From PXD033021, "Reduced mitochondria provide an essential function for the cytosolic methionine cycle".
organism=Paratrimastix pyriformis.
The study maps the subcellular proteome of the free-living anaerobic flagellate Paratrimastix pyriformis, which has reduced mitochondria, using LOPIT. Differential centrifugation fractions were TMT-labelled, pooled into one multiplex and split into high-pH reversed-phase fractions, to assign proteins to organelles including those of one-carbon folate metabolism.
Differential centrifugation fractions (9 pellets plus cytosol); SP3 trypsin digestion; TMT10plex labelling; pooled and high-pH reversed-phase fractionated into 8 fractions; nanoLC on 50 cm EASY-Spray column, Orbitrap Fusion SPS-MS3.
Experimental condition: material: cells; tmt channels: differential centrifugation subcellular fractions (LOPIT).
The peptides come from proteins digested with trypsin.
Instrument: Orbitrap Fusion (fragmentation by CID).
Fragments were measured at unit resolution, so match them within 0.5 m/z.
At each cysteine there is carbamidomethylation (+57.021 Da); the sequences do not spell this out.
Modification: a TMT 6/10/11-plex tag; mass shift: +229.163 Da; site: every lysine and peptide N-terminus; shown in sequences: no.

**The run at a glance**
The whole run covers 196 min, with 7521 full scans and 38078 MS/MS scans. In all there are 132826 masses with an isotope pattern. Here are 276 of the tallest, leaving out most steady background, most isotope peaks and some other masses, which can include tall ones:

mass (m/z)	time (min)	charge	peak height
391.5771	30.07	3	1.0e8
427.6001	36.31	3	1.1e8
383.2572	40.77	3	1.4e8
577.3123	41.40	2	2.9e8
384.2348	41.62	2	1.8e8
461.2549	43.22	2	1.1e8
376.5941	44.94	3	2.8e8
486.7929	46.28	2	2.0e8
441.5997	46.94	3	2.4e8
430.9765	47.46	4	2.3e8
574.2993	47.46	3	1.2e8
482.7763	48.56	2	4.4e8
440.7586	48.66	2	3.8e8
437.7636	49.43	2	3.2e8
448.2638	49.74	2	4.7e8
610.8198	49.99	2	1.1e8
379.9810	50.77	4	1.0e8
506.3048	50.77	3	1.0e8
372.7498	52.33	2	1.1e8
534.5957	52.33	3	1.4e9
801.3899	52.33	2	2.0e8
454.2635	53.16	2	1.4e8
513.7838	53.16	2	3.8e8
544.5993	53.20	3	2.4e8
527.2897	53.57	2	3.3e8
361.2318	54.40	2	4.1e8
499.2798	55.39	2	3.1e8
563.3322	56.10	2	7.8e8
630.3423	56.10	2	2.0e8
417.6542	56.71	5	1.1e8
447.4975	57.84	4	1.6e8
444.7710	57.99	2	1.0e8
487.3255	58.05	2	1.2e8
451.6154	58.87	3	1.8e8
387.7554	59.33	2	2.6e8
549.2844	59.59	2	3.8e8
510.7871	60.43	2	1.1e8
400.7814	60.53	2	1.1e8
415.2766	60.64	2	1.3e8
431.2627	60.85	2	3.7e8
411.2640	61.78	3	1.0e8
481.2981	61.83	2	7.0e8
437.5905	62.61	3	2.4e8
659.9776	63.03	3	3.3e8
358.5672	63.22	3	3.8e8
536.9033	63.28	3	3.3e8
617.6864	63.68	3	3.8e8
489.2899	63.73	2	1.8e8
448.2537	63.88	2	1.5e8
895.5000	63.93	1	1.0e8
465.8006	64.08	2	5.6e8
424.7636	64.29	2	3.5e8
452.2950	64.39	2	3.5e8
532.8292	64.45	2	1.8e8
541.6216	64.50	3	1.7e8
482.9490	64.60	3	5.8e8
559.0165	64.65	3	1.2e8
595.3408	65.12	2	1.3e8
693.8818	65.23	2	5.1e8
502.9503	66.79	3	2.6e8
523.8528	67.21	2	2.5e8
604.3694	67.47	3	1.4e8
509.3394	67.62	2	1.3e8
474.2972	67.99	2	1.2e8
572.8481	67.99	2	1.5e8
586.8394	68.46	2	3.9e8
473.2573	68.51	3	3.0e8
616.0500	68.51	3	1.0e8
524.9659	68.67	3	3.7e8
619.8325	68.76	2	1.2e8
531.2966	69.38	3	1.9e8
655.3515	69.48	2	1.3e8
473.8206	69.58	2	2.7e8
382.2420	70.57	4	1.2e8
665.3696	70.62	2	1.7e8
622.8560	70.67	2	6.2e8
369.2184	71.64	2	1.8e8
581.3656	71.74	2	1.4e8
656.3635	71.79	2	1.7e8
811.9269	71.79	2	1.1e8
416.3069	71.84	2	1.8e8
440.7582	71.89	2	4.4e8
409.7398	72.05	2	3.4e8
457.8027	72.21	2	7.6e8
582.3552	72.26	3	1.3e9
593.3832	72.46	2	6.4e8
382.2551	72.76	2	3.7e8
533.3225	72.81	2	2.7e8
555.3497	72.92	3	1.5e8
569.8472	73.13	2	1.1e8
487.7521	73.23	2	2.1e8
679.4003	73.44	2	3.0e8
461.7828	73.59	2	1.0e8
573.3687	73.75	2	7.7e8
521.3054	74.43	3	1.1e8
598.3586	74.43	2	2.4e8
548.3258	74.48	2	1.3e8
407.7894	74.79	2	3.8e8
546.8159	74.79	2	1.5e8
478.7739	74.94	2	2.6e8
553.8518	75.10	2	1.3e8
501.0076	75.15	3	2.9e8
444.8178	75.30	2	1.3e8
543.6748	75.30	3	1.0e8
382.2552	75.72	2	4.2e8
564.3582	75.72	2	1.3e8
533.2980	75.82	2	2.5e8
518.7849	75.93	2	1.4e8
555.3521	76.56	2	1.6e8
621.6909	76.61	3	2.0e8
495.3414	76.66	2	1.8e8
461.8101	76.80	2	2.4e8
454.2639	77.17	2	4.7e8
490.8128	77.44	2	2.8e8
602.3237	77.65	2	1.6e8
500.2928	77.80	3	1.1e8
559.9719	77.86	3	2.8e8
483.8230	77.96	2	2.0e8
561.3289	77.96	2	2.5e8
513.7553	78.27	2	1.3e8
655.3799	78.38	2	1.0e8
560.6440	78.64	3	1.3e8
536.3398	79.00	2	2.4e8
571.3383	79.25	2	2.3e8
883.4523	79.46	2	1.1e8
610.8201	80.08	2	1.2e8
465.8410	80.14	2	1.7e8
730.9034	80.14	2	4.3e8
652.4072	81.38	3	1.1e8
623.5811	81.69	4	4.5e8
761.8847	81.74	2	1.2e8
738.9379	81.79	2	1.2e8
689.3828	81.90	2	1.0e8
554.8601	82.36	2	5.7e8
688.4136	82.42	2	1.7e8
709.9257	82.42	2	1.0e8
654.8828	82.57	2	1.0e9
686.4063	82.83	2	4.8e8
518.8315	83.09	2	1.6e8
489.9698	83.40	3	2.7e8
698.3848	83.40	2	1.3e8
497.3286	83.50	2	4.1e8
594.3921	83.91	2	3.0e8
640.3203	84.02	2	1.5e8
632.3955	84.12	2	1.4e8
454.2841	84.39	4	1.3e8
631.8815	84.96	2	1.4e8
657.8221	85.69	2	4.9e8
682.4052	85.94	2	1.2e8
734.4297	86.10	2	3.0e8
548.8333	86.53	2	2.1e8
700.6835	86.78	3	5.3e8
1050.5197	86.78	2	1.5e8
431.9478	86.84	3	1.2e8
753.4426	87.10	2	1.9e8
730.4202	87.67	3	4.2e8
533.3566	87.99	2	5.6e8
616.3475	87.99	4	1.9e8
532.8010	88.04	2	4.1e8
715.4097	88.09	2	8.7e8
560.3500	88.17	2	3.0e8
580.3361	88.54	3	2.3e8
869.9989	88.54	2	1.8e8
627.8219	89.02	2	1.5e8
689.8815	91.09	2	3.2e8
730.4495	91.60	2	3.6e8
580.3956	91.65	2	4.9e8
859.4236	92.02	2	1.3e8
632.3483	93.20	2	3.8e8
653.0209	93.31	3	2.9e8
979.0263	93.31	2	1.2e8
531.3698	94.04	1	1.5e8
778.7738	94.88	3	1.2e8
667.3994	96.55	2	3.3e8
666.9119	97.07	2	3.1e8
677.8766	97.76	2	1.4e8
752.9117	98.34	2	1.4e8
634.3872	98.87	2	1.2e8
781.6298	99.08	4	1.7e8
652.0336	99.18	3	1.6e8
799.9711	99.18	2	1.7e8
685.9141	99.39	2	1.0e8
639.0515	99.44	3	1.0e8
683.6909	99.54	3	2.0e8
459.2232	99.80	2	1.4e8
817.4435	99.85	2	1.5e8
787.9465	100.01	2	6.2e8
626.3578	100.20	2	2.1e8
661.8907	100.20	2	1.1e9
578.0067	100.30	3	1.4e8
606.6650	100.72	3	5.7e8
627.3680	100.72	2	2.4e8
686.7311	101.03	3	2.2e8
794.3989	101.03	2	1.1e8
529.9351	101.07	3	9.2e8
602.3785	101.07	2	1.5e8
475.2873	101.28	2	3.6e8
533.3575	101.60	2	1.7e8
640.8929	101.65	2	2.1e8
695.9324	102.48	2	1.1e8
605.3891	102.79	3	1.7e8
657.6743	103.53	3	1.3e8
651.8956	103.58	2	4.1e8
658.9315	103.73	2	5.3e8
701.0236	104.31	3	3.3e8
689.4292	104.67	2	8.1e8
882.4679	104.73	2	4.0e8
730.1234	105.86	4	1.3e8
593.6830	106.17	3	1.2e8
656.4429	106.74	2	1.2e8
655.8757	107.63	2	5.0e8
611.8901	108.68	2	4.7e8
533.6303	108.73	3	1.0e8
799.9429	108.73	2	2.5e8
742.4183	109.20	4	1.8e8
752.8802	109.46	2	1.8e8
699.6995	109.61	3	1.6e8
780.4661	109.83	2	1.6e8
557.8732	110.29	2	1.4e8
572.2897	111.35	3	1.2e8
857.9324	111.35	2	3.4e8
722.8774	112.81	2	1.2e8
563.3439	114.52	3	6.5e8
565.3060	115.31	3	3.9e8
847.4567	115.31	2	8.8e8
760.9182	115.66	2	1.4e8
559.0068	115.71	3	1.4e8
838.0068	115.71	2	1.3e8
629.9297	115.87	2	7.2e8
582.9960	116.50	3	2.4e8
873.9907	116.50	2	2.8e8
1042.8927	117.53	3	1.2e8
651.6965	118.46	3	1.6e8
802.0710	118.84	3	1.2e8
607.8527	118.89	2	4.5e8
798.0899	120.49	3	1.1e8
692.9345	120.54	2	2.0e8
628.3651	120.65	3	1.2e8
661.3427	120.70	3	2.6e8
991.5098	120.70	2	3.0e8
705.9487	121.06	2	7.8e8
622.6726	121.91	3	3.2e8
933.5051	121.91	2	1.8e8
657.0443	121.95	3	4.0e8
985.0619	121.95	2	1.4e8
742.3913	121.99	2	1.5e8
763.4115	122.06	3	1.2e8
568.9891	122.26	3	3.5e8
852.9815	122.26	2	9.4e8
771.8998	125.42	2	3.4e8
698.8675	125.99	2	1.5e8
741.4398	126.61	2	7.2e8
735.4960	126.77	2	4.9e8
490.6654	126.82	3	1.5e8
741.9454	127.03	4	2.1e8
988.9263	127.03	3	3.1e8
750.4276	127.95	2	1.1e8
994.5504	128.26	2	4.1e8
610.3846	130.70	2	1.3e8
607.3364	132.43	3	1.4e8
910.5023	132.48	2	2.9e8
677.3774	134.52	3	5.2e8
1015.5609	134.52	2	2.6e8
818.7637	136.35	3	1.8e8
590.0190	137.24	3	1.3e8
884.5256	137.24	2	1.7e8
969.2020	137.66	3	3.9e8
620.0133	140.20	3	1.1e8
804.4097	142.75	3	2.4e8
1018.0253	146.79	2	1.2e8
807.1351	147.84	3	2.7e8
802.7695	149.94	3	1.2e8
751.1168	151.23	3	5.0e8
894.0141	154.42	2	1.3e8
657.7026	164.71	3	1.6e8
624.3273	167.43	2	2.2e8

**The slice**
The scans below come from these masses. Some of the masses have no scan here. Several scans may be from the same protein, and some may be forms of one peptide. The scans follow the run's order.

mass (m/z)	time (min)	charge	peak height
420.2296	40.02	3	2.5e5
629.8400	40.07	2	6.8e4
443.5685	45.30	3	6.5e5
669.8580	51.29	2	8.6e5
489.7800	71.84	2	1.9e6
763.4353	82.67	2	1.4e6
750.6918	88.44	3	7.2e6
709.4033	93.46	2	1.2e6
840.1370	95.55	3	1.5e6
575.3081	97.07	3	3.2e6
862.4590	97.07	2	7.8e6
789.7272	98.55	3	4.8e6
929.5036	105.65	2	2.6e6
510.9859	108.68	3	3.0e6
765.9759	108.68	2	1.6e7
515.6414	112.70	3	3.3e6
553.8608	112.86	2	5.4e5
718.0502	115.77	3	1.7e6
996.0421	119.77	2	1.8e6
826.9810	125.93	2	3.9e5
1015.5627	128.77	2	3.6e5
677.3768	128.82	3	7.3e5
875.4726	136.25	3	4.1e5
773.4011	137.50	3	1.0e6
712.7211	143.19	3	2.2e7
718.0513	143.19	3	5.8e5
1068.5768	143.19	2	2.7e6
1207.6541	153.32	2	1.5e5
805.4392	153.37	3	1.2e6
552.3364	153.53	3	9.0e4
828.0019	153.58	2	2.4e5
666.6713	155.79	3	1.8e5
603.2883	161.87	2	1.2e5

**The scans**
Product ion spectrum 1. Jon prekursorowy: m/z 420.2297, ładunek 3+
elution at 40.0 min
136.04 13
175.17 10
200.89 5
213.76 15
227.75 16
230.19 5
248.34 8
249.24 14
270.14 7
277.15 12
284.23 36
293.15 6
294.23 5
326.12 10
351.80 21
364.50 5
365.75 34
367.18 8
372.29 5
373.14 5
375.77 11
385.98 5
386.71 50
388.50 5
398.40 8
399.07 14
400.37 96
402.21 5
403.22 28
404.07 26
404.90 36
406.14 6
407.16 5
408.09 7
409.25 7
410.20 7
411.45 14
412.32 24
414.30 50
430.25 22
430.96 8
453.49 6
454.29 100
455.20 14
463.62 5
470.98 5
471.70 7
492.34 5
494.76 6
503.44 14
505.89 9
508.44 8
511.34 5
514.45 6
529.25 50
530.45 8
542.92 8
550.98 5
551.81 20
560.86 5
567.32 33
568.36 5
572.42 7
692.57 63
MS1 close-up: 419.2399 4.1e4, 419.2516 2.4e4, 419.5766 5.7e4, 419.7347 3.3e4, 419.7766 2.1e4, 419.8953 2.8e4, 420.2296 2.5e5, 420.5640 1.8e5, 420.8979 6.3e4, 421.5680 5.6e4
Leading candidate: SHLYEPQR, 0.99
Protein: DNA-dependent protein kinase catalytic subunit (PAPYR_1873, A0ABQ8UT79)
Fragment matches:
y1 175.17
y3 400.37
y4 529.25
y6^2+ 403.22
b2 454.29
b2^2+ 227.75
b3 567.32
b3^2+ 284.23
b4^2+ 365.75
b5^2+ 430.25
b7^2+ 542.92
prec-18^3+ 414.30
immonium Y 136.04
b2 iso1 455.20
y4 iso1 530.45
b3 iso1 568.36

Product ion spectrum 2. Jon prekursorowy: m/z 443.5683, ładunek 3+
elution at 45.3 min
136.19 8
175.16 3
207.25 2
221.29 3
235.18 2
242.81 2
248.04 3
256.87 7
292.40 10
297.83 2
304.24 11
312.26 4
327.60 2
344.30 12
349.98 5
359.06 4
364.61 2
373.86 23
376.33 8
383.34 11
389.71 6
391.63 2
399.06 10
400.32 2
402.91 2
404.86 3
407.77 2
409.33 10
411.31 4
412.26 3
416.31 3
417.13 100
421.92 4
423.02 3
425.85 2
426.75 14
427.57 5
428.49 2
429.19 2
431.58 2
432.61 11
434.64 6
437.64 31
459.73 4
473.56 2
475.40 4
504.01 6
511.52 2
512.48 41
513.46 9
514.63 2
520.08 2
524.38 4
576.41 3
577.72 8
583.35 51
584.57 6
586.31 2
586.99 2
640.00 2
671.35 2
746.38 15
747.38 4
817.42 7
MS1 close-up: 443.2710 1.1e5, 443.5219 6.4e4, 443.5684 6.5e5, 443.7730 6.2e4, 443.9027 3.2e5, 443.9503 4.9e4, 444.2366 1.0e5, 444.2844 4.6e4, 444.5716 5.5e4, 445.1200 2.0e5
Leading candidate: NPAAYAEAHR, 0.99
Protein: Mon2 C-terminal domain-containing protein (PAPYR_3812, A0ABQ8UMP9)
Fragment matches:
y1 175.16
y2 312.26
y3 383.34
y5^2+ 292.40
b1 344.30
y6^2+ or b5^2+ 373.86
y7^2+ or b6^2+ 409.33
y4 or b3 512.48
y5 or b4 583.35
y6 or b5 746.38
prec-18^3+ 437.64
immonium Y 136.19

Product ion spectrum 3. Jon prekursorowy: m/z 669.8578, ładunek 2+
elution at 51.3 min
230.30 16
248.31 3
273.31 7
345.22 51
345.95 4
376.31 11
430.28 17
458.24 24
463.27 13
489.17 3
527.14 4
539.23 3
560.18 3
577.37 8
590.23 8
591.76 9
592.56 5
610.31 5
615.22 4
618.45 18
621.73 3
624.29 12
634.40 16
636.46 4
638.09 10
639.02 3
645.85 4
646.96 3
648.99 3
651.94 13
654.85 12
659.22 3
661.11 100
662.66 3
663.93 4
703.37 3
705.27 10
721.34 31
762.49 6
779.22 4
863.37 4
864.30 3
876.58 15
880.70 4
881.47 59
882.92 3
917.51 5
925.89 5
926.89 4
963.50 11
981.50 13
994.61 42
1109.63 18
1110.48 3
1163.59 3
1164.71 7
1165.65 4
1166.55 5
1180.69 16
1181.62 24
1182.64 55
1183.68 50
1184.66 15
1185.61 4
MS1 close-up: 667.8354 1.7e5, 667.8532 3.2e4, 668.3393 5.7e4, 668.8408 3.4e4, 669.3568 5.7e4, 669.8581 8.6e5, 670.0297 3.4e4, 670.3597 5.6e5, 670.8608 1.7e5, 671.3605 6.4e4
Leading candidate: DICSGNSK, 0.99
Protein: Actin binding protein (PAPYR_5280, A0ABQ8UHQ0)
Fragment matches:
y1 376.31
y2 463.27
y3 577.37
y4 634.40
y5 721.34
y6 881.47
y7 994.61
b1 345.22
b2 458.24
b3 618.45
b4 705.27
b5 762.49
b6 876.58
b7 963.50
y5-18 703.37
y6-18 863.37
a2 430.28
a3 590.23
prec-18^2+ 661.11

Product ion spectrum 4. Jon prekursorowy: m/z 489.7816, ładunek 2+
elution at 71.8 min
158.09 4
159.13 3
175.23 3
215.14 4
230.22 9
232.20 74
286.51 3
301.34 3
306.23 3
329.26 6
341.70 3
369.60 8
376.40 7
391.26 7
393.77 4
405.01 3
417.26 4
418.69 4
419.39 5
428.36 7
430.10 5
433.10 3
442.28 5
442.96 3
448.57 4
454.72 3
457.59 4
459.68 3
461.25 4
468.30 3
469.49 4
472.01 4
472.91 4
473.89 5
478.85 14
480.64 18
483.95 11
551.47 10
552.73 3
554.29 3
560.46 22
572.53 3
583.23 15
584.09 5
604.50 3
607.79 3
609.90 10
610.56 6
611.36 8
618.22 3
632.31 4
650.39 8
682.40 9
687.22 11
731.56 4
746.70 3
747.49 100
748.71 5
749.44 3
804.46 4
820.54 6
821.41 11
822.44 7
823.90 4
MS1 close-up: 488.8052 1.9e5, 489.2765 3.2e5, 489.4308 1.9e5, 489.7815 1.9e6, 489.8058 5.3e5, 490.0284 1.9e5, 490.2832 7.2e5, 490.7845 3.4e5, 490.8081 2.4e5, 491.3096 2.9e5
Leading candidate: VVGFDGR, 0.90
Protein: Actin binding protein (PAPYR_5280, A0ABQ8UHQ0)
Fragment matches:
y1 175.23
y2 232.20
y5 551.47
y6 650.39
b2 428.36
b5 747.49
b6 804.46
y2-17 215.14
a1 301.34
a4 604.50
prec-18^2+ 480.64

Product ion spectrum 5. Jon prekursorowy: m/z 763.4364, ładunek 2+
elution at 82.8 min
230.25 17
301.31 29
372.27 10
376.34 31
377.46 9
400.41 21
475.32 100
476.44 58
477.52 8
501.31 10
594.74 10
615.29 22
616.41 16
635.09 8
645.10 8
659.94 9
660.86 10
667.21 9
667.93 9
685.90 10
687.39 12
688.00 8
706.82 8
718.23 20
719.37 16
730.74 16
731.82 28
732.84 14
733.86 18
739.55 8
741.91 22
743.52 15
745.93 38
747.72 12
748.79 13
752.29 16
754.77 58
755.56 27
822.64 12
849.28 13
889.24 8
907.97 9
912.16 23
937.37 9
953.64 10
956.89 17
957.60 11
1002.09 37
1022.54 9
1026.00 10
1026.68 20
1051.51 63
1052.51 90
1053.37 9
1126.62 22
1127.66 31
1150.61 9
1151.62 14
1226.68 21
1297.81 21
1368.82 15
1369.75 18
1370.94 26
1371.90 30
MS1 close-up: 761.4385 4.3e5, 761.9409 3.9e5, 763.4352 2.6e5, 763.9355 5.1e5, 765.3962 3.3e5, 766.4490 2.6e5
Leading candidate: AVTNFSSDVK, 0.99
Protein: Actin binding protein (PAPYR_5280, A0ABQ8UHQ0)
Fragment matches:
y1 376.34
y2 475.32
y8 1126.62
b1 301.31
b2 400.41
b3 501.31
b4 615.29
b8 1051.51
b9 1150.61
a2 372.27
prec-18^2+ 754.77
y1 iso1 377.46

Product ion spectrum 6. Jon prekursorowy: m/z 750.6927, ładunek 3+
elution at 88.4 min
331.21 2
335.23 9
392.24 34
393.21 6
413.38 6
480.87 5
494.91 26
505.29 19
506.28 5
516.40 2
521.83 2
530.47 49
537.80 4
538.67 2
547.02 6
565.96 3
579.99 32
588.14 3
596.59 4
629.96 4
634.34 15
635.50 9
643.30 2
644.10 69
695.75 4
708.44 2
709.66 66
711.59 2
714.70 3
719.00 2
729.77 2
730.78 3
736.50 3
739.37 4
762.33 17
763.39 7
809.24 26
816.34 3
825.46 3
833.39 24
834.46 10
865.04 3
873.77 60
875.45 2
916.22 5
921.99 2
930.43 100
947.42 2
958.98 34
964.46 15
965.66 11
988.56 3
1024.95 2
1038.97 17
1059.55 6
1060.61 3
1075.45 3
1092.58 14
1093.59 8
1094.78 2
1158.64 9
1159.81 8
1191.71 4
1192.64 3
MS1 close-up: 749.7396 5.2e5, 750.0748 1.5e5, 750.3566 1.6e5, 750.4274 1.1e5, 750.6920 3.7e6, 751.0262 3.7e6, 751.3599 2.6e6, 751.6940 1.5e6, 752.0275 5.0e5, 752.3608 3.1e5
Leading candidate: HENTNYAVQMAQELGCR, 0.99
Protein: Actin binding protein (PAPYR_5280, A0ABQ8UHQ0)
Fragment matches:
y2 335.23
y3 392.24
y4 505.29
y5 634.34
y6 762.33
y7 833.39
y8 964.46
y9 1092.58
y9^2+ 547.02
y10 1191.71
b5 825.46
b5^2+ 413.38
b6 988.56
b6^2+ 494.91
b7 1059.55
b7^2+ 530.47
b8 1158.64
b8^2+ 579.99
b9^2+ 644.10
b10^2+ 709.66
b12^2+ 809.24
b13^2+ 873.77
b14^2+ 930.43
b16^2+ 1038.97
y9-18^2+ 537.80
y3 iso1 393.21
y4 iso1 506.28
y6 iso1 763.39
y7 iso1 834.46
b7 iso1 1060.61
y9 iso1 1093.59
b8 iso1 1159.81
y10 iso1 1192.64

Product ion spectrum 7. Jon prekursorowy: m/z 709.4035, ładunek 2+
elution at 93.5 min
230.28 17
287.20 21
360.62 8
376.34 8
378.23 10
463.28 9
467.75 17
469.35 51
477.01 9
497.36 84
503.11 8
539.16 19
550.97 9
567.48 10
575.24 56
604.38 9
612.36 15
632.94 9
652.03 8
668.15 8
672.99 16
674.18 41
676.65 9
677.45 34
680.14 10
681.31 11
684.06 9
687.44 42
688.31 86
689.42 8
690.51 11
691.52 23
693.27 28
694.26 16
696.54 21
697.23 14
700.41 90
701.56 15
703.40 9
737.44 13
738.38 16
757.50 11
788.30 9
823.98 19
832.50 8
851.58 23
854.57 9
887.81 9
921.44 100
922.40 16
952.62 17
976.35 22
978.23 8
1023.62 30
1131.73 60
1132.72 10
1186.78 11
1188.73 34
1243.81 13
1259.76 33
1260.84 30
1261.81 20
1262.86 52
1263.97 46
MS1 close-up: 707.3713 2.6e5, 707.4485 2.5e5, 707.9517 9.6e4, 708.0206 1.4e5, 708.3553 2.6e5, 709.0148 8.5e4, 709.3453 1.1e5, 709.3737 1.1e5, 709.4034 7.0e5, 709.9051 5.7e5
Leading candidate: GPLPSGLTAYGR, 0.99
Protein: Uncharacterized protein (PAPYR_3471, A0ABQ8UMN1)
Fragment matches:
y5 567.48
y7 737.44
y9 921.44
y11 1131.73
b1 287.20
b3 497.36
b5 681.31
b6 738.38
b7 851.58
b8 952.62
b9 1023.62
b10 1186.78
b11 1243.81
y3-17 378.23
a3 469.35
prec-18^2+ 700.41
y9 iso1 922.40
y11 iso1 1132.72

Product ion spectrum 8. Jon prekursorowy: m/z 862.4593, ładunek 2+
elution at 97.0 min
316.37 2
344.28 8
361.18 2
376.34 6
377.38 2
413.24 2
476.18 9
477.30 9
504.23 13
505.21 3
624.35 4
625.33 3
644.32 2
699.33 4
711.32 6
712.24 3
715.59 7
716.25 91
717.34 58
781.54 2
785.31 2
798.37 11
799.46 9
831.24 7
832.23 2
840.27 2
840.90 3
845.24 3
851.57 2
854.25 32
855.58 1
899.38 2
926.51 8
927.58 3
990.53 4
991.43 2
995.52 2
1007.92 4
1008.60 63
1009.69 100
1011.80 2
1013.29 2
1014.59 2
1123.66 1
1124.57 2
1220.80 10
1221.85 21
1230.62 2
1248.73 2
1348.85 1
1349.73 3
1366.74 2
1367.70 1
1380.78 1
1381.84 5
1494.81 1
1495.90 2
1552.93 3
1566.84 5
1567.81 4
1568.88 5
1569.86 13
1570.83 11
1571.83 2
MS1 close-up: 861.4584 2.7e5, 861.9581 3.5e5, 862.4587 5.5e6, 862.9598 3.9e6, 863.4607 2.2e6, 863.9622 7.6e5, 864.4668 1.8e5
Leading candidate: NCPDPISSFTK, 0.99
Protein: Nucleolar protein NOP52/RRP1 (PAPYR_3521, A0ABQ8UQA2)
Fragment matches:
y1 376.34
y2 477.30
y3 624.35
y4 711.32
y5 798.37
y7 1008.60
y9 1220.80
b1 344.28
b2 504.23
b4 716.25
b6 926.51
y5-17 781.54
y7-18 990.53
b4-17 699.33
b7-18 995.52
a2 476.18
y1 iso1 377.38
b2 iso1 505.21
y4 iso1 712.24
b6 iso1 927.58
y7-18 iso1 991.43

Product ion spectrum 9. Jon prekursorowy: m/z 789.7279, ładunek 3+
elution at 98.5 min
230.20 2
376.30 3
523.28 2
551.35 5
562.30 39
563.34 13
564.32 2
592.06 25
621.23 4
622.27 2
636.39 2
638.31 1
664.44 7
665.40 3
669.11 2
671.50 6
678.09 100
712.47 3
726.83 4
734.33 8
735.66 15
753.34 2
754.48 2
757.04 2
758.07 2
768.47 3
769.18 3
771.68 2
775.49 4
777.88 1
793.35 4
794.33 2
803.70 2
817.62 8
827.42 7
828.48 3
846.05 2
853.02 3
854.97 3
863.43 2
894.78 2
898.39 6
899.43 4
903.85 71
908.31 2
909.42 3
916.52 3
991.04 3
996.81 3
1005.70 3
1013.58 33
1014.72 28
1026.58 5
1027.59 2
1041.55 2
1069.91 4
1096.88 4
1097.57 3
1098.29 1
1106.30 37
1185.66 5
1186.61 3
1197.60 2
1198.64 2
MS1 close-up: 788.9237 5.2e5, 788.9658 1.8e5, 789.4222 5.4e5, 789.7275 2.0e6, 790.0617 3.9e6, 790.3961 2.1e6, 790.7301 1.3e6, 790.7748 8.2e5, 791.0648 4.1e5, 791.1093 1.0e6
Leading candidate: GTYIYAN(+0.98)GDRYEGDWK, 0.99
Protein: Phosphatidylinositol-4-phosphate 5-kinase (PAPYR_4355, A0ABQ8UMC9)
Fragment matches:
y1 376.30
y2 562.30
y4 734.33
y5 863.43
y6 1026.58
y7^2+ 592.06
y9^2+ 678.09
y10^2+ 735.66
b3 551.35
b4 664.44
b5 827.42
b6 898.39
b7 1013.58
b9 1185.66
b10^2+ 671.50
b12^2+ 817.62
b14^2+ 903.85
y2 iso1 563.34
b4 iso1 665.40
b5 iso1 828.48
b6 iso1 899.43
y6 iso1 1027.59
b9 iso1 1186.61

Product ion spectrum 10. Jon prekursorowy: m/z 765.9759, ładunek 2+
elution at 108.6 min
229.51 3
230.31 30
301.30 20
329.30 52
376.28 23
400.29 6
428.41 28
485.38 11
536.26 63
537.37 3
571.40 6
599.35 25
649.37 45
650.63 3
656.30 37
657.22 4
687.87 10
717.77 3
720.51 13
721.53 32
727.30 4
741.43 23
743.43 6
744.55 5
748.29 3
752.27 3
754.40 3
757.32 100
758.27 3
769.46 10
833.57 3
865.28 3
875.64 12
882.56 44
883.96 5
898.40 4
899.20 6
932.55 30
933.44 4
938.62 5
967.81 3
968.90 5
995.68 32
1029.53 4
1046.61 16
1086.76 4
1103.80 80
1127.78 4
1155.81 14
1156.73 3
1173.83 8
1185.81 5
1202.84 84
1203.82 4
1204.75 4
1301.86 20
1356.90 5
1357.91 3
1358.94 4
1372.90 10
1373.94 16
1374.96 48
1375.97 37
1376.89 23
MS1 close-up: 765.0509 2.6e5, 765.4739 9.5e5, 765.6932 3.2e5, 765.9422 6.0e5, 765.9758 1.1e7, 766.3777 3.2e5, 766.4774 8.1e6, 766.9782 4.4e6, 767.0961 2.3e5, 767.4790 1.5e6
Leading candidate: VVGNGILLCK, 0.99
Protein: Actin binding protein (PAPYR_5280, A0ABQ8UHQ0)
Fragment matches:
y1 376.28
y2 536.26
y3 649.37
y5 875.64
y6 932.55
y7 1046.61
y8 1103.80
y9 1202.84
b1 329.30
b2 428.41
b3 485.38
b4 599.35
b5 656.30
b6 769.46
b7 882.56
b8 995.68
b9 1155.81
y7-17 1029.53
a1 301.30
a2 400.29
a4 571.40
a6 741.43
a9 1127.78
prec-18^2+ 757.32
y2 iso1 537.37
b5 iso1 657.22
y6 iso1 933.44
b9 iso1 1156.73
y9 iso1 1203.82

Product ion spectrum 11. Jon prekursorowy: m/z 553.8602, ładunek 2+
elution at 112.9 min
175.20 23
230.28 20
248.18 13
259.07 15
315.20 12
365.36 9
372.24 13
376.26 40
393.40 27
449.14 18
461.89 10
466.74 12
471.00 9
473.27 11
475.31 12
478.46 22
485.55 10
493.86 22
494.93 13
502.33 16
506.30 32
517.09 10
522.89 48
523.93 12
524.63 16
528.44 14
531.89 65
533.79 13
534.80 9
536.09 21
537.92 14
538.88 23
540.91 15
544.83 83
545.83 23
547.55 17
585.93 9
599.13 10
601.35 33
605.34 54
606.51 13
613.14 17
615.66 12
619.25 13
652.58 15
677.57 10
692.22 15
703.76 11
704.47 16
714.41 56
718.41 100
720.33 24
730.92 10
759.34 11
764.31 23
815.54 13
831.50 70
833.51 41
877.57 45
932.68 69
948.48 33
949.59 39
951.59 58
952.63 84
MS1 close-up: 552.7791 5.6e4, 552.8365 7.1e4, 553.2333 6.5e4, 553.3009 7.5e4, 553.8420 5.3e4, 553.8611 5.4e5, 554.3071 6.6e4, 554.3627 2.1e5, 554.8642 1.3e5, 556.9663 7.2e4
Leading candidate: YLVLLTR, 0.90
Protein: DNA-dependent protein kinase catalytic subunit (PAPYR_1873, A0ABQ8UT79)
Fragment matches:
y1 175.20
y4 502.33
y5 601.35
y6 714.41
b2 506.30
b3 605.34
b4 718.41
b5 831.50
b6 932.68
y2-17 259.07
prec-18^2+ 544.83
b3 iso1 606.51

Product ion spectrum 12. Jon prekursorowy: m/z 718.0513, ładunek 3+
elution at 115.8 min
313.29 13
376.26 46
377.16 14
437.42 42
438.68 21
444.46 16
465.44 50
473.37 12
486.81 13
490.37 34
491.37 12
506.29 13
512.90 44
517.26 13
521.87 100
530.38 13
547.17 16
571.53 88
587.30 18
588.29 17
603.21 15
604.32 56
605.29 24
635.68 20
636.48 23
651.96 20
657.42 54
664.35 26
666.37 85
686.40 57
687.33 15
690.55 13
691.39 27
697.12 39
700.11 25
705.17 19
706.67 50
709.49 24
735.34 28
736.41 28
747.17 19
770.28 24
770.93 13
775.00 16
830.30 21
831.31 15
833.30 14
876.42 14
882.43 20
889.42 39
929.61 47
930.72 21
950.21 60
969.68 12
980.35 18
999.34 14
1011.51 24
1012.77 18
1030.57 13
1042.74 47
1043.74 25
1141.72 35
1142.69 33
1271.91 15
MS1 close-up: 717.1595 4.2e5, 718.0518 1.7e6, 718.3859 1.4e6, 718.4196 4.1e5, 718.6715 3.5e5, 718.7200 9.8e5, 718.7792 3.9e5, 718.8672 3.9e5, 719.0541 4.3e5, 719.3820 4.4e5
Leading candidate: EITEQVLVEM(+15.99)MNNK, 0.98
Protein: Actin binding protein (PAPYR_5280, A0ABQ8UHQ0)
Fragment matches:
y1 376.26
y2 490.37
y3 604.32
y4 735.34
y5 882.43
y6 1011.51
y6^2+ 506.29
b5 830.30
b6 929.61
b7 1042.74
b7^2+ 521.87
b8 1141.72
b8^2+ 571.53
b10^2+ 709.49
b11^2+ 775.00
b13^2+ 889.42
y2-17 473.37
y3-17 587.30
b7-18^2+ 512.90
a2 444.46
y1 iso1 377.16
y2 iso1 491.37
y3 iso1 605.29
b6 iso1 930.72
b7 iso1 1043.74

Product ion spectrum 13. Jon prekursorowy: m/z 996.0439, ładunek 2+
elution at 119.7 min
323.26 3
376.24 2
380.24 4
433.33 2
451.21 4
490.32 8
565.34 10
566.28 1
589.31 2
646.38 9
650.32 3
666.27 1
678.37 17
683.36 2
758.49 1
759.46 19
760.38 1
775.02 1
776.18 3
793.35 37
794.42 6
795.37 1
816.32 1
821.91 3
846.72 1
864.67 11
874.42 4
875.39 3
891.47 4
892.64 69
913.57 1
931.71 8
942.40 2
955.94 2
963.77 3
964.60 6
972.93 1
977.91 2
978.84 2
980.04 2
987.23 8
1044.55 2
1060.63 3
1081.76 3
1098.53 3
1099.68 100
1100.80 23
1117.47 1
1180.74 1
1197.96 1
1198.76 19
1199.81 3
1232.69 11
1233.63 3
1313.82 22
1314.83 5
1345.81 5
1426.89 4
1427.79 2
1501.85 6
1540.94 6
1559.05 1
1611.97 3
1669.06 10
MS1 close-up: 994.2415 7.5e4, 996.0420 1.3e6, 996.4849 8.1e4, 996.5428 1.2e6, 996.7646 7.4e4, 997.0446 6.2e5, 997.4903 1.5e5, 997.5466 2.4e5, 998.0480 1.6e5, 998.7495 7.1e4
Leading candidate: unassigned

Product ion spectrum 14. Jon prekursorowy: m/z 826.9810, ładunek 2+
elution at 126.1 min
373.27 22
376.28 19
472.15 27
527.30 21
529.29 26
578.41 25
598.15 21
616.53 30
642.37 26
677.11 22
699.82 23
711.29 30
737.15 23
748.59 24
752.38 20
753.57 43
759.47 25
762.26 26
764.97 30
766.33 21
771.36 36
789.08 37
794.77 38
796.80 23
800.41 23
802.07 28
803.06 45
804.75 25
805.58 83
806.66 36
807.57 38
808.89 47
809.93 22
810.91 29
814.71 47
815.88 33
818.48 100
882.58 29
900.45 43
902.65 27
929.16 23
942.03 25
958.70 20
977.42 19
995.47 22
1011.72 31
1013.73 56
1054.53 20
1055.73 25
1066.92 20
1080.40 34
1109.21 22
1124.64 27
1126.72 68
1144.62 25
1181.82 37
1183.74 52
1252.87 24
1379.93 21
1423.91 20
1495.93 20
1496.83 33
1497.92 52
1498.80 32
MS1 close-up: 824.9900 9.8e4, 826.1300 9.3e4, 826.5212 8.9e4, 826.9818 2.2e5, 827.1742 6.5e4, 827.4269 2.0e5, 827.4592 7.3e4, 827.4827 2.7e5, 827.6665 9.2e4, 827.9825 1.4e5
Leading candidate: GNAGIEELLGPVVR, 0.99
Protein: U6 snRNA phosphodiesterase 1 (PAPYR_1462, A0ABQ8UYI0)
Fragment matches:
y5 527.30
y7 753.57
y9 1011.72
y10 1124.64
y11 1181.82
y12 1252.87
b3 472.15
b4 529.29
b5 642.37
b6 771.36
b7 900.45
b8 1013.73
b9 1126.72
b10 1183.74
b12 1379.93
b8-18 995.47
y3 or a2 373.27
y8 or b7-18 882.58

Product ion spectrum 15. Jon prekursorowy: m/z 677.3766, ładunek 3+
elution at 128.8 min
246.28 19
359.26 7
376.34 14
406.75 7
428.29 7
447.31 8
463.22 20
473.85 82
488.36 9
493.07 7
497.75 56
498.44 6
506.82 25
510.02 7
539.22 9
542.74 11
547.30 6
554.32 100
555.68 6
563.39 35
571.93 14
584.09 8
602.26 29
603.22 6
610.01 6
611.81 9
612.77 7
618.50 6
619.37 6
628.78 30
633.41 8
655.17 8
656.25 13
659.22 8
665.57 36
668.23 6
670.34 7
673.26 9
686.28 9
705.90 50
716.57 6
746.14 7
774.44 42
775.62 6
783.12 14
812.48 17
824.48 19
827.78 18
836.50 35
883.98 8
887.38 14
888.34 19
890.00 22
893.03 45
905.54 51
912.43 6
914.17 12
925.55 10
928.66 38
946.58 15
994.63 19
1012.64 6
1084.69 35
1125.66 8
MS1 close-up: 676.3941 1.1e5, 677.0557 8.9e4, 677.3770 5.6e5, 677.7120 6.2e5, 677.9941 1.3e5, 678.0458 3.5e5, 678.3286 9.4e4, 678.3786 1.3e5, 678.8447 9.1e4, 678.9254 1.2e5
Leading candidate: VVTGPEISLMTANELAR, 0.99
Protein: Ion-transporting P-type ATPase (PAPYR_4955, A0ABQ8ULM8)
Fragment matches:
y2 246.28
y3 359.26
y4 488.36
y5 602.26
y6 673.26
y7 774.44
y8 905.54
y9^2+ 510.02
y11^2+ 610.01
b2 428.29
b6 812.48
b7 925.55
b8 1012.64
b8^2+ 506.82
b9 1125.66
b9^2+ 563.39
b10^2+ 628.78
b14^2+ 836.50
b15^2+ 893.03
b16^2+ 928.66
b8-18 994.63
b8-18^2+ 497.75
b9-18^2+ 554.32
b12-18^2+ 705.90
b15-18^2+ 883.98
y12-18^2+ or b5-18 665.57
y5 iso1 603.22
y7 iso1 775.62

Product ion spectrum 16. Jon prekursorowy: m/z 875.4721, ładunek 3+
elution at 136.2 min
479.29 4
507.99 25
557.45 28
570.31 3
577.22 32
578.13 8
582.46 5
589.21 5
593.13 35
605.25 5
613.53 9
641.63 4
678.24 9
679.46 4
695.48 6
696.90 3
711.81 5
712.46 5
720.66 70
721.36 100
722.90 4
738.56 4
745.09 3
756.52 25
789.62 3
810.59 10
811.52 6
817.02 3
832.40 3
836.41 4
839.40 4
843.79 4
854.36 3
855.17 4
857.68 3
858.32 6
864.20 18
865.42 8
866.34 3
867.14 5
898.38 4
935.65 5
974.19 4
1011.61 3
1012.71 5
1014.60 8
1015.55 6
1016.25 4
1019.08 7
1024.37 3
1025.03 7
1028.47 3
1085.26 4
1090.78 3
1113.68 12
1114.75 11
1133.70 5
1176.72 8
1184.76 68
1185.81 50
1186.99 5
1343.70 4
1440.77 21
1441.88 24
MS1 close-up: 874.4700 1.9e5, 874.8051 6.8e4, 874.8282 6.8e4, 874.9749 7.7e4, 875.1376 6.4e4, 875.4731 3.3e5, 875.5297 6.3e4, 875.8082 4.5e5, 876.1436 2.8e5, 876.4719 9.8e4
Leading candidate: not identified

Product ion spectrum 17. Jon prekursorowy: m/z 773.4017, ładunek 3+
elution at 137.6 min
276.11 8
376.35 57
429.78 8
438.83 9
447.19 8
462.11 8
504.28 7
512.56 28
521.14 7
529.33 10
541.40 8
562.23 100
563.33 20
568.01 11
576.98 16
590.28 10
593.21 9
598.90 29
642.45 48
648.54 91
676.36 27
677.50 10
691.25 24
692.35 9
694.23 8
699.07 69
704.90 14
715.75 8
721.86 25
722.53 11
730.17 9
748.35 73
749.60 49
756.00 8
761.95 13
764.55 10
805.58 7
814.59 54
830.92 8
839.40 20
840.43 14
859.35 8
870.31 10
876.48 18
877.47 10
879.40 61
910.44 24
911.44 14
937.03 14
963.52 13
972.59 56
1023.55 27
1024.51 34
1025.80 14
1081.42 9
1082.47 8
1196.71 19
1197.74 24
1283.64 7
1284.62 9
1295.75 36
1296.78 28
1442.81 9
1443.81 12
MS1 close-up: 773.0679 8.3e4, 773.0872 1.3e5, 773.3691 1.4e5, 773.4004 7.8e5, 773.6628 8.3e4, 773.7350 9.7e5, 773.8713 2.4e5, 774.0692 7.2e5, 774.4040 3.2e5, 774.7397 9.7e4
Leading candidate: GELFYANGDVFQGEWK, 0.99
Protein: Phosphatidylinositol-4-phosphate 5-kinase (PAPYR_4355, A0ABQ8UMC9)
Fragment matches:
y1 376.35
y2 562.23
y3 691.25
y4 748.35
y5 876.48
y5^2+ 438.83
y6 1023.55
y10^2+ 704.90
b3 529.33
b4 676.36
b5 839.40
b6 910.44
b7 1024.51
b8 1081.42
b8^2+ 541.40
b9^2+ 598.90
b10 1295.75
b10^2+ 648.54
b11 1442.81
b11^2+ 721.86
b13^2+ 814.59
b14^2+ 879.40
y5-18^2+ 429.78
b13-18^2+ 805.58
y2 iso1 563.33
b4 iso1 677.50
y3 iso1 692.35
y5 iso1 877.47
b6 iso1 911.44
b10 iso1 1296.78

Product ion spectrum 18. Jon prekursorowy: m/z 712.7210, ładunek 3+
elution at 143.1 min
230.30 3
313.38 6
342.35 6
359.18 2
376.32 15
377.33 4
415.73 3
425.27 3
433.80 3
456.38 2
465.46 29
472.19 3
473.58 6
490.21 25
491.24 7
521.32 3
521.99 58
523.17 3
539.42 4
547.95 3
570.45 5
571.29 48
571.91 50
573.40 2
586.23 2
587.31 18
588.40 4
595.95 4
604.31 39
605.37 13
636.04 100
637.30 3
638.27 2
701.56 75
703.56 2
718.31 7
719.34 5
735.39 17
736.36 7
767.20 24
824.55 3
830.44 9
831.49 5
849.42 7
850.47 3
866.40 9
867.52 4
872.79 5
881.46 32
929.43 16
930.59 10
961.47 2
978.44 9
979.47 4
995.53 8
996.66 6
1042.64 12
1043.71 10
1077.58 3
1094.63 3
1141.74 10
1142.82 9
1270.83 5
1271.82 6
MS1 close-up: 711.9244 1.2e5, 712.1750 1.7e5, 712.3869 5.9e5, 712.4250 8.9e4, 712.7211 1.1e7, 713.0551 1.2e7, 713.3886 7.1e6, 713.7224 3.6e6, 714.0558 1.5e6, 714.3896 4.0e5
Against scan 12, this peptide measures about 15.99 Da lighter. Recurring here: that scan's b7, b7^2+, b8, b8^2+, y1, y2, y3 and y4. Moved by the same mass, divided by the ion's charge: scan 12's b10^2+ to 701.56, b11^2+ to 767.20, y5 to 866.40, y6 to 995.53.
Leading candidate: EITEQVLVEMMNNK, 0.99
Protein: Actin binding protein (PAPYR_5280, A0ABQ8UHQ0)
Fragment matches:
y1 376.32
y2 490.21
y3 604.31
y4 735.39
y5 866.40
y5^2+ 433.80
y6 995.53
y7 1094.63
y7^2+ 547.95
b1 359.18
b2 472.19
b3 573.40
b5 830.44
b6 929.43
b6^2+ 465.46
b7 1042.64
b7^2+ 521.99
b8 1141.74
b8^2+ 571.29
b9 1270.83
b9^2+ 636.04
b10^2+ 701.56
b11^2+ 767.20
y3-17 587.31
y5-17 849.42
y6-17 978.44
y1 iso1 377.33
y2 iso1 491.24
y3-17 iso1 588.40
y3 iso1 605.37
y4 iso1 736.36
b5 iso1 831.49
y5-17 iso1 850.47
y5 iso1 867.52
b6 iso1 930.59
y6-17 iso1 979.47
y6 iso1 996.66

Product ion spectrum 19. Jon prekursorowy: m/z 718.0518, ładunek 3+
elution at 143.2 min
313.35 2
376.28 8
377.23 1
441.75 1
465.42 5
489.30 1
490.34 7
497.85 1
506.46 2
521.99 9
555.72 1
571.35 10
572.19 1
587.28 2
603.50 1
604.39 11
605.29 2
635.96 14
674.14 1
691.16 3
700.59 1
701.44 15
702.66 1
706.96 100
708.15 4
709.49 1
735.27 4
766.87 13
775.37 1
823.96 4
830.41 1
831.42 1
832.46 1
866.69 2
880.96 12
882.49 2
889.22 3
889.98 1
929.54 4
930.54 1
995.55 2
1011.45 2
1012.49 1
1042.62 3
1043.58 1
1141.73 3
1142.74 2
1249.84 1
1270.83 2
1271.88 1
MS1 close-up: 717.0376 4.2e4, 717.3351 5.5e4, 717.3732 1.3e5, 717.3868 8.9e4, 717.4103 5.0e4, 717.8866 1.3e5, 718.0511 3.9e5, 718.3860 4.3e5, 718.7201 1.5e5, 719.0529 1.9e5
Same precursor as scan 12, but 27 min later. The peaks in common include scan 12's b6, b7, b7^2+, b8, b8^2+, y1, y2 and y3.
Leading candidate: EITEQVLVEM(+15.99)MNNK, 0.85 or EITEQVLVEMM(+15.99)NNK, 0.15
Same sequence; the site is what is uncertain.
Protein: Actin binding protein (PAPYR_5280, A0ABQ8UHQ0)
Fragment matches (top candidate):
y1 376.28
y2 490.34
y3 604.39
b6 929.54
b6^2+ 465.42
b7 1042.62
b7^2+ 521.99
b8 1141.73
b8^2+ 571.35
b9^2+ 635.96
y3-17 587.28
y1 iso1 377.23
y3 iso1 605.29
b6 iso1 930.54
b7 iso1 1043.58
b8 iso1 1142.74

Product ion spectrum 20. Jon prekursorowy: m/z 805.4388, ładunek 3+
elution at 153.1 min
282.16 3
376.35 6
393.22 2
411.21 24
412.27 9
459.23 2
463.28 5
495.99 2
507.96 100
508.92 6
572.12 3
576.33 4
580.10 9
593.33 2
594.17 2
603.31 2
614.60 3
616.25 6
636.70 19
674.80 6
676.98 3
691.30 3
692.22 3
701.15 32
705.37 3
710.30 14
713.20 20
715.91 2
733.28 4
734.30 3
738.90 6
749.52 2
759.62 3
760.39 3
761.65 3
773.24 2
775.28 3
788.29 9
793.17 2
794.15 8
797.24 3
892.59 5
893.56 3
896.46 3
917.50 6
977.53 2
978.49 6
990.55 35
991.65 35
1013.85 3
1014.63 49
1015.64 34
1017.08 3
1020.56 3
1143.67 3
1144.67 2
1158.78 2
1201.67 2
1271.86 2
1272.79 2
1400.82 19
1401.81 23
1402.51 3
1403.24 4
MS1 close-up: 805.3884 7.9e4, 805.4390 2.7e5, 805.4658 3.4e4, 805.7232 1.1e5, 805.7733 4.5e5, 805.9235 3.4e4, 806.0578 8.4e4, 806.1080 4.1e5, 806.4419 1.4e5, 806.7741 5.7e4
Leading candidate: ELFNAWPALEPPEDLSK, 0.99
Protein: Actin binding protein (PAPYR_5280, A0ABQ8UHQ0)
Fragment matches:
y1 376.35
y2 463.28
y3 576.33
y5^2+ 411.21
y6 917.50
y7 1014.63
y7^2+ 507.96
y8 1143.67
y11^2+ 713.20
b6 990.55
b8 1158.78
b8^2+ 580.10
b9 1271.86
b9^2+ 636.70
b10 1400.82
b10^2+ 701.15
b11^2+ 749.52
y7 iso1 1015.64
y8 iso1 1144.67

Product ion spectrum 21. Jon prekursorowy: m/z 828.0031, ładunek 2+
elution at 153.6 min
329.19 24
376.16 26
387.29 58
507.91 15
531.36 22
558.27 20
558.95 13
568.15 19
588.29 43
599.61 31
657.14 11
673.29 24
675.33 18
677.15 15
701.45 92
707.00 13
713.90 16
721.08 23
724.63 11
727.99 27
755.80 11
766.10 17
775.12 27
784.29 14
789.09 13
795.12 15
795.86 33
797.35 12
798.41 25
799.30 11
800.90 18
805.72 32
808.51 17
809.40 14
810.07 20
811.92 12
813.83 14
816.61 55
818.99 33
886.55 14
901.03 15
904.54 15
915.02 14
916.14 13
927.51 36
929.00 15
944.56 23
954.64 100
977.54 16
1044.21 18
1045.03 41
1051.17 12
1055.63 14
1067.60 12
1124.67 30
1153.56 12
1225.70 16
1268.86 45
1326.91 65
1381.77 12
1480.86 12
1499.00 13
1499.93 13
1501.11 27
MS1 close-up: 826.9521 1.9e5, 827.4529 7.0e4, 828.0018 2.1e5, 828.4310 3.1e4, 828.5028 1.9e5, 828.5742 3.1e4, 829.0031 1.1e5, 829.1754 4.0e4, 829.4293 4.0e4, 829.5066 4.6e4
Leading candidate: VTTGIPELLDLVR, 0.99
Protein: U6 snRNA phosphodiesterase 1 (PAPYR_1462, A0ABQ8UYI0)
Fragment matches:
y3 387.29
y8 954.64
y9 1067.60
y10 1124.67
y11 1225.70
y12 1326.91
b1 329.19
b3 531.36
b4 588.29
b5 701.45
b6 798.41
b7 927.51
b9 1153.56
b10 1268.86
b11 1381.77
b12 1480.86
prec-18^2+ 818.99
b6 iso1 799.30

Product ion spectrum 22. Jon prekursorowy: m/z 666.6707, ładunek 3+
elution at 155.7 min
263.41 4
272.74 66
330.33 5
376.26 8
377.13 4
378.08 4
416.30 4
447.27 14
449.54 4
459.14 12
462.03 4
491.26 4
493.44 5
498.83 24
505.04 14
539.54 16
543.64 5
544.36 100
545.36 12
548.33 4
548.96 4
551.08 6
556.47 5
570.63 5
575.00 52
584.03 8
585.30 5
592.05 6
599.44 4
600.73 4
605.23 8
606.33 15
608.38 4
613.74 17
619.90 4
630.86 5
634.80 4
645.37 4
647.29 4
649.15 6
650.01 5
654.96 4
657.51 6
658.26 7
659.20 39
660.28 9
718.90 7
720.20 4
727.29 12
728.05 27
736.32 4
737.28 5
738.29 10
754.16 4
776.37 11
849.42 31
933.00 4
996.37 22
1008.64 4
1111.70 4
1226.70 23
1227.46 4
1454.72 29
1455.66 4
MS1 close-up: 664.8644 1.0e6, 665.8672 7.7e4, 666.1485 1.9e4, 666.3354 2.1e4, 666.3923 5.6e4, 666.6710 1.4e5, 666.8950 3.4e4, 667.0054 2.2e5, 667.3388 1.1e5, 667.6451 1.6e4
Leading candidate: MMEDLFDDLDPAK, 0.99
Protein: DNA-dependent protein kinase catalytic subunit (PAPYR_1873, A0ABQ8UT79)
Fragment matches:
y1 376.26
y2 447.27
y3 544.36
y3^2+ 272.74
y4 659.20
y4^2+ 330.33
y8^2+ 575.00
y11^2+ 754.16
b4 736.32
b5 849.42
b6 996.37
b6^2+ 498.83
b7^2+ 556.47
b8 1226.70
b8^2+ 613.74
b10 1454.72
b10^2+ 728.05
b11^2+ 776.37
b10-18^2+ 718.90
y3 iso1 545.36
y4 iso1 660.28
b10 iso1 1455.66

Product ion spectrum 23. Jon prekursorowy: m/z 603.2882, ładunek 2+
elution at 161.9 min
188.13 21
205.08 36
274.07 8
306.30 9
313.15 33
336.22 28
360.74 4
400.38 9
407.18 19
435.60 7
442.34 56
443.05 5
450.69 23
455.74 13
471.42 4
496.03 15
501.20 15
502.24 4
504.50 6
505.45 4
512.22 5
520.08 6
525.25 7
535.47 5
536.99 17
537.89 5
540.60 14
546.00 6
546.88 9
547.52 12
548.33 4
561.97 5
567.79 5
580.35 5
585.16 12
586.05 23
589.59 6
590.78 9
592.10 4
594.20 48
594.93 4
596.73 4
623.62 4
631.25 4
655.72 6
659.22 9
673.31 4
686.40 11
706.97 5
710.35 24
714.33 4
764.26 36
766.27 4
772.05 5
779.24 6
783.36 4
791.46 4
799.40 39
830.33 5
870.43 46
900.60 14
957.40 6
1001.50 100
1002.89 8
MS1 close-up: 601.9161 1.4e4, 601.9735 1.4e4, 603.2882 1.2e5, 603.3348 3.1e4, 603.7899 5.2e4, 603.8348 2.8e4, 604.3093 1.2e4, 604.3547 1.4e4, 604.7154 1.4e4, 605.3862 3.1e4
Leading candidate: GLFYCMW, 0.98
Protein: Nucleolar protein NOP52/RRP1 (PAPYR_3521, A0ABQ8UQA2)
Fragment matches:
y1 205.08
y2 336.22
y3 496.03
y4 659.22
b2 400.38
b3 547.52
b4 710.35
b5 870.43
b6 1001.50
prec-18^2+ 594.20
b3 iso1 548.33

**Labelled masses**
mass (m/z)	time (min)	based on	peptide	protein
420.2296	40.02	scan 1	SHLYEPQR	DNA-dependent protein kinase catalytic subunit (A0ABQ8UT79)
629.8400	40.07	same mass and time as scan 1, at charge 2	SHLYEPQR	DNA-dependent protein kinase catalytic subunit (A0ABQ8UT79)
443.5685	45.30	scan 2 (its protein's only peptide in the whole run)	NPAAYAEAHR	Mon2 C-terminal domain-containing protein (A0ABQ8UMP9) (rests on one peptide)
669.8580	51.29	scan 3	DICSGNSK	Actin binding protein (A0ABQ8UHQ0)
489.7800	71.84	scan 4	VVGFDGR	Actin binding protein (A0ABQ8UHQ0)
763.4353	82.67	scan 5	AVTNFSSDVK	Actin binding protein (A0ABQ8UHQ0)
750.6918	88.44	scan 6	HENTNYAVQMAQELGCR	Actin binding protein (A0ABQ8UHQ0)
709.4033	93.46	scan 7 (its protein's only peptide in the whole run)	GPLPSGLTAYGR	Uncharacterized protein (A0ABQ8UMN1) (rests on one peptide)
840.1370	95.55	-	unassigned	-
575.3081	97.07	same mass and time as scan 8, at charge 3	NCPDPISSFTK	Nucleolar protein NOP52/RRP1 (A0ABQ8UQA2)
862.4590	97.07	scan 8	NCPDPISSFTK	Nucleolar protein NOP52/RRP1 (A0ABQ8UQA2)
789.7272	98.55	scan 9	GTYIYAN(+0.98)GDRYEGDWK	Phosphatidylinositol-4-phosphate 5-kinase (A0ABQ8UMC9)
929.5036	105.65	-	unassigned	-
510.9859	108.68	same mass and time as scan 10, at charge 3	VVGNGILLCK	Actin binding protein (A0ABQ8UHQ0)
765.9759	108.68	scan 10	VVGNGILLCK	Actin binding protein (A0ABQ8UHQ0)
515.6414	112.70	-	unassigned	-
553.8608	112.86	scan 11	YLVLLTR	DNA-dependent protein kinase catalytic subunit (A0ABQ8UT79)
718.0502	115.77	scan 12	EITEQVLVEM(+15.99)MNNK	Actin binding protein (A0ABQ8UHQ0)
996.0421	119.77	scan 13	unassigned	-
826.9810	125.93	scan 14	GNAGIEELLGPVVR	U6 snRNA phosphodiesterase 1 (A0ABQ8UYI0)
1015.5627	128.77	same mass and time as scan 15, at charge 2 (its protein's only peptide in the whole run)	VVTGPEISLMTANELAR	Ion-transporting P-type ATPase (A0ABQ8ULM8) (rests on one peptide)
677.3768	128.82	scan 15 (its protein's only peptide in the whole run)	VVTGPEISLMTANELAR	Ion-transporting P-type ATPase (A0ABQ8ULM8) (rests on one peptide)
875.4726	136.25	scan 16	unassigned	-
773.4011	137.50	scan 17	GELFYANGDVFQGEWK	Phosphatidylinositol-4-phosphate 5-kinase (A0ABQ8UMC9)
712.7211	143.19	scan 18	EITEQVLVEMMNNK	Actin binding protein (A0ABQ8UHQ0)
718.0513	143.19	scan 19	EITEQVLVEM(+15.99)MNNK (site uncertain)	Actin binding protein (A0ABQ8UHQ0)
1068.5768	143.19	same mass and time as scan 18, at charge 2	EITEQVLVEMMNNK	Actin binding protein (A0ABQ8UHQ0)
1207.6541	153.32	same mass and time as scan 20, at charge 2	ELFNAWPALEPPEDLSK	Actin binding protein (A0ABQ8UHQ0)
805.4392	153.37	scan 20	ELFNAWPALEPPEDLSK	Actin binding protein (A0ABQ8UHQ0)
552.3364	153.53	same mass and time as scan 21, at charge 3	VTTGIPELLDLVR	U6 snRNA phosphodiesterase 1 (A0ABQ8UYI0)
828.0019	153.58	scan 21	VTTGIPELLDLVR	U6 snRNA phosphodiesterase 1 (A0ABQ8UYI0)
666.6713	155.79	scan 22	MMEDLFDDLDPAK	DNA-dependent protein kinase catalytic subunit (A0ABQ8UT79)
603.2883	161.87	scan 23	GLFYCMW	Nucleolar protein NOP52/RRP1 (A0ABQ8UQA2)

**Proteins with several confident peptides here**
- Scans 1, 11 and 22: 3 peptides of DNA-dependent protein kinase catalytic subunit (PAPYR_1873, A0ABQ8UT79). These scans cover residues 31-37, 1702-1709 and 2283-2295 of its 2878 residues.
- Scans 3, 4, 5, 6, 10, 12, 18, 19 and 20: 7 peptides of Actin binding protein (PAPYR_5280, A0ABQ8UHQ0). These scans cover residues 62-71, 195-204, 255-262, 270-286, 359-382 and 420-433 of its 532 residues.
- Scans 8 and 23: 2 peptides of Nucleolar protein NOP52/RRP1 (PAPYR_3521, A0ABQ8UQA2). These scans cover residues 10-20 and 58-64 of its 470 residues.
- Scans 9 and 17: 2 peptides of Phosphatidylinositol-4-phosphate 5-kinase (PAPYR_4355, A0ABQ8UMC9). These scans cover residues 97-112 and 241-256 of its 347 residues.
- Scans 14 and 21: 2 peptides of U6 snRNA phosphodiesterase 1 (PAPYR_1462, A0ABQ8UYI0). These scans cover residues 25-38 and 124-136 of its 214 residues.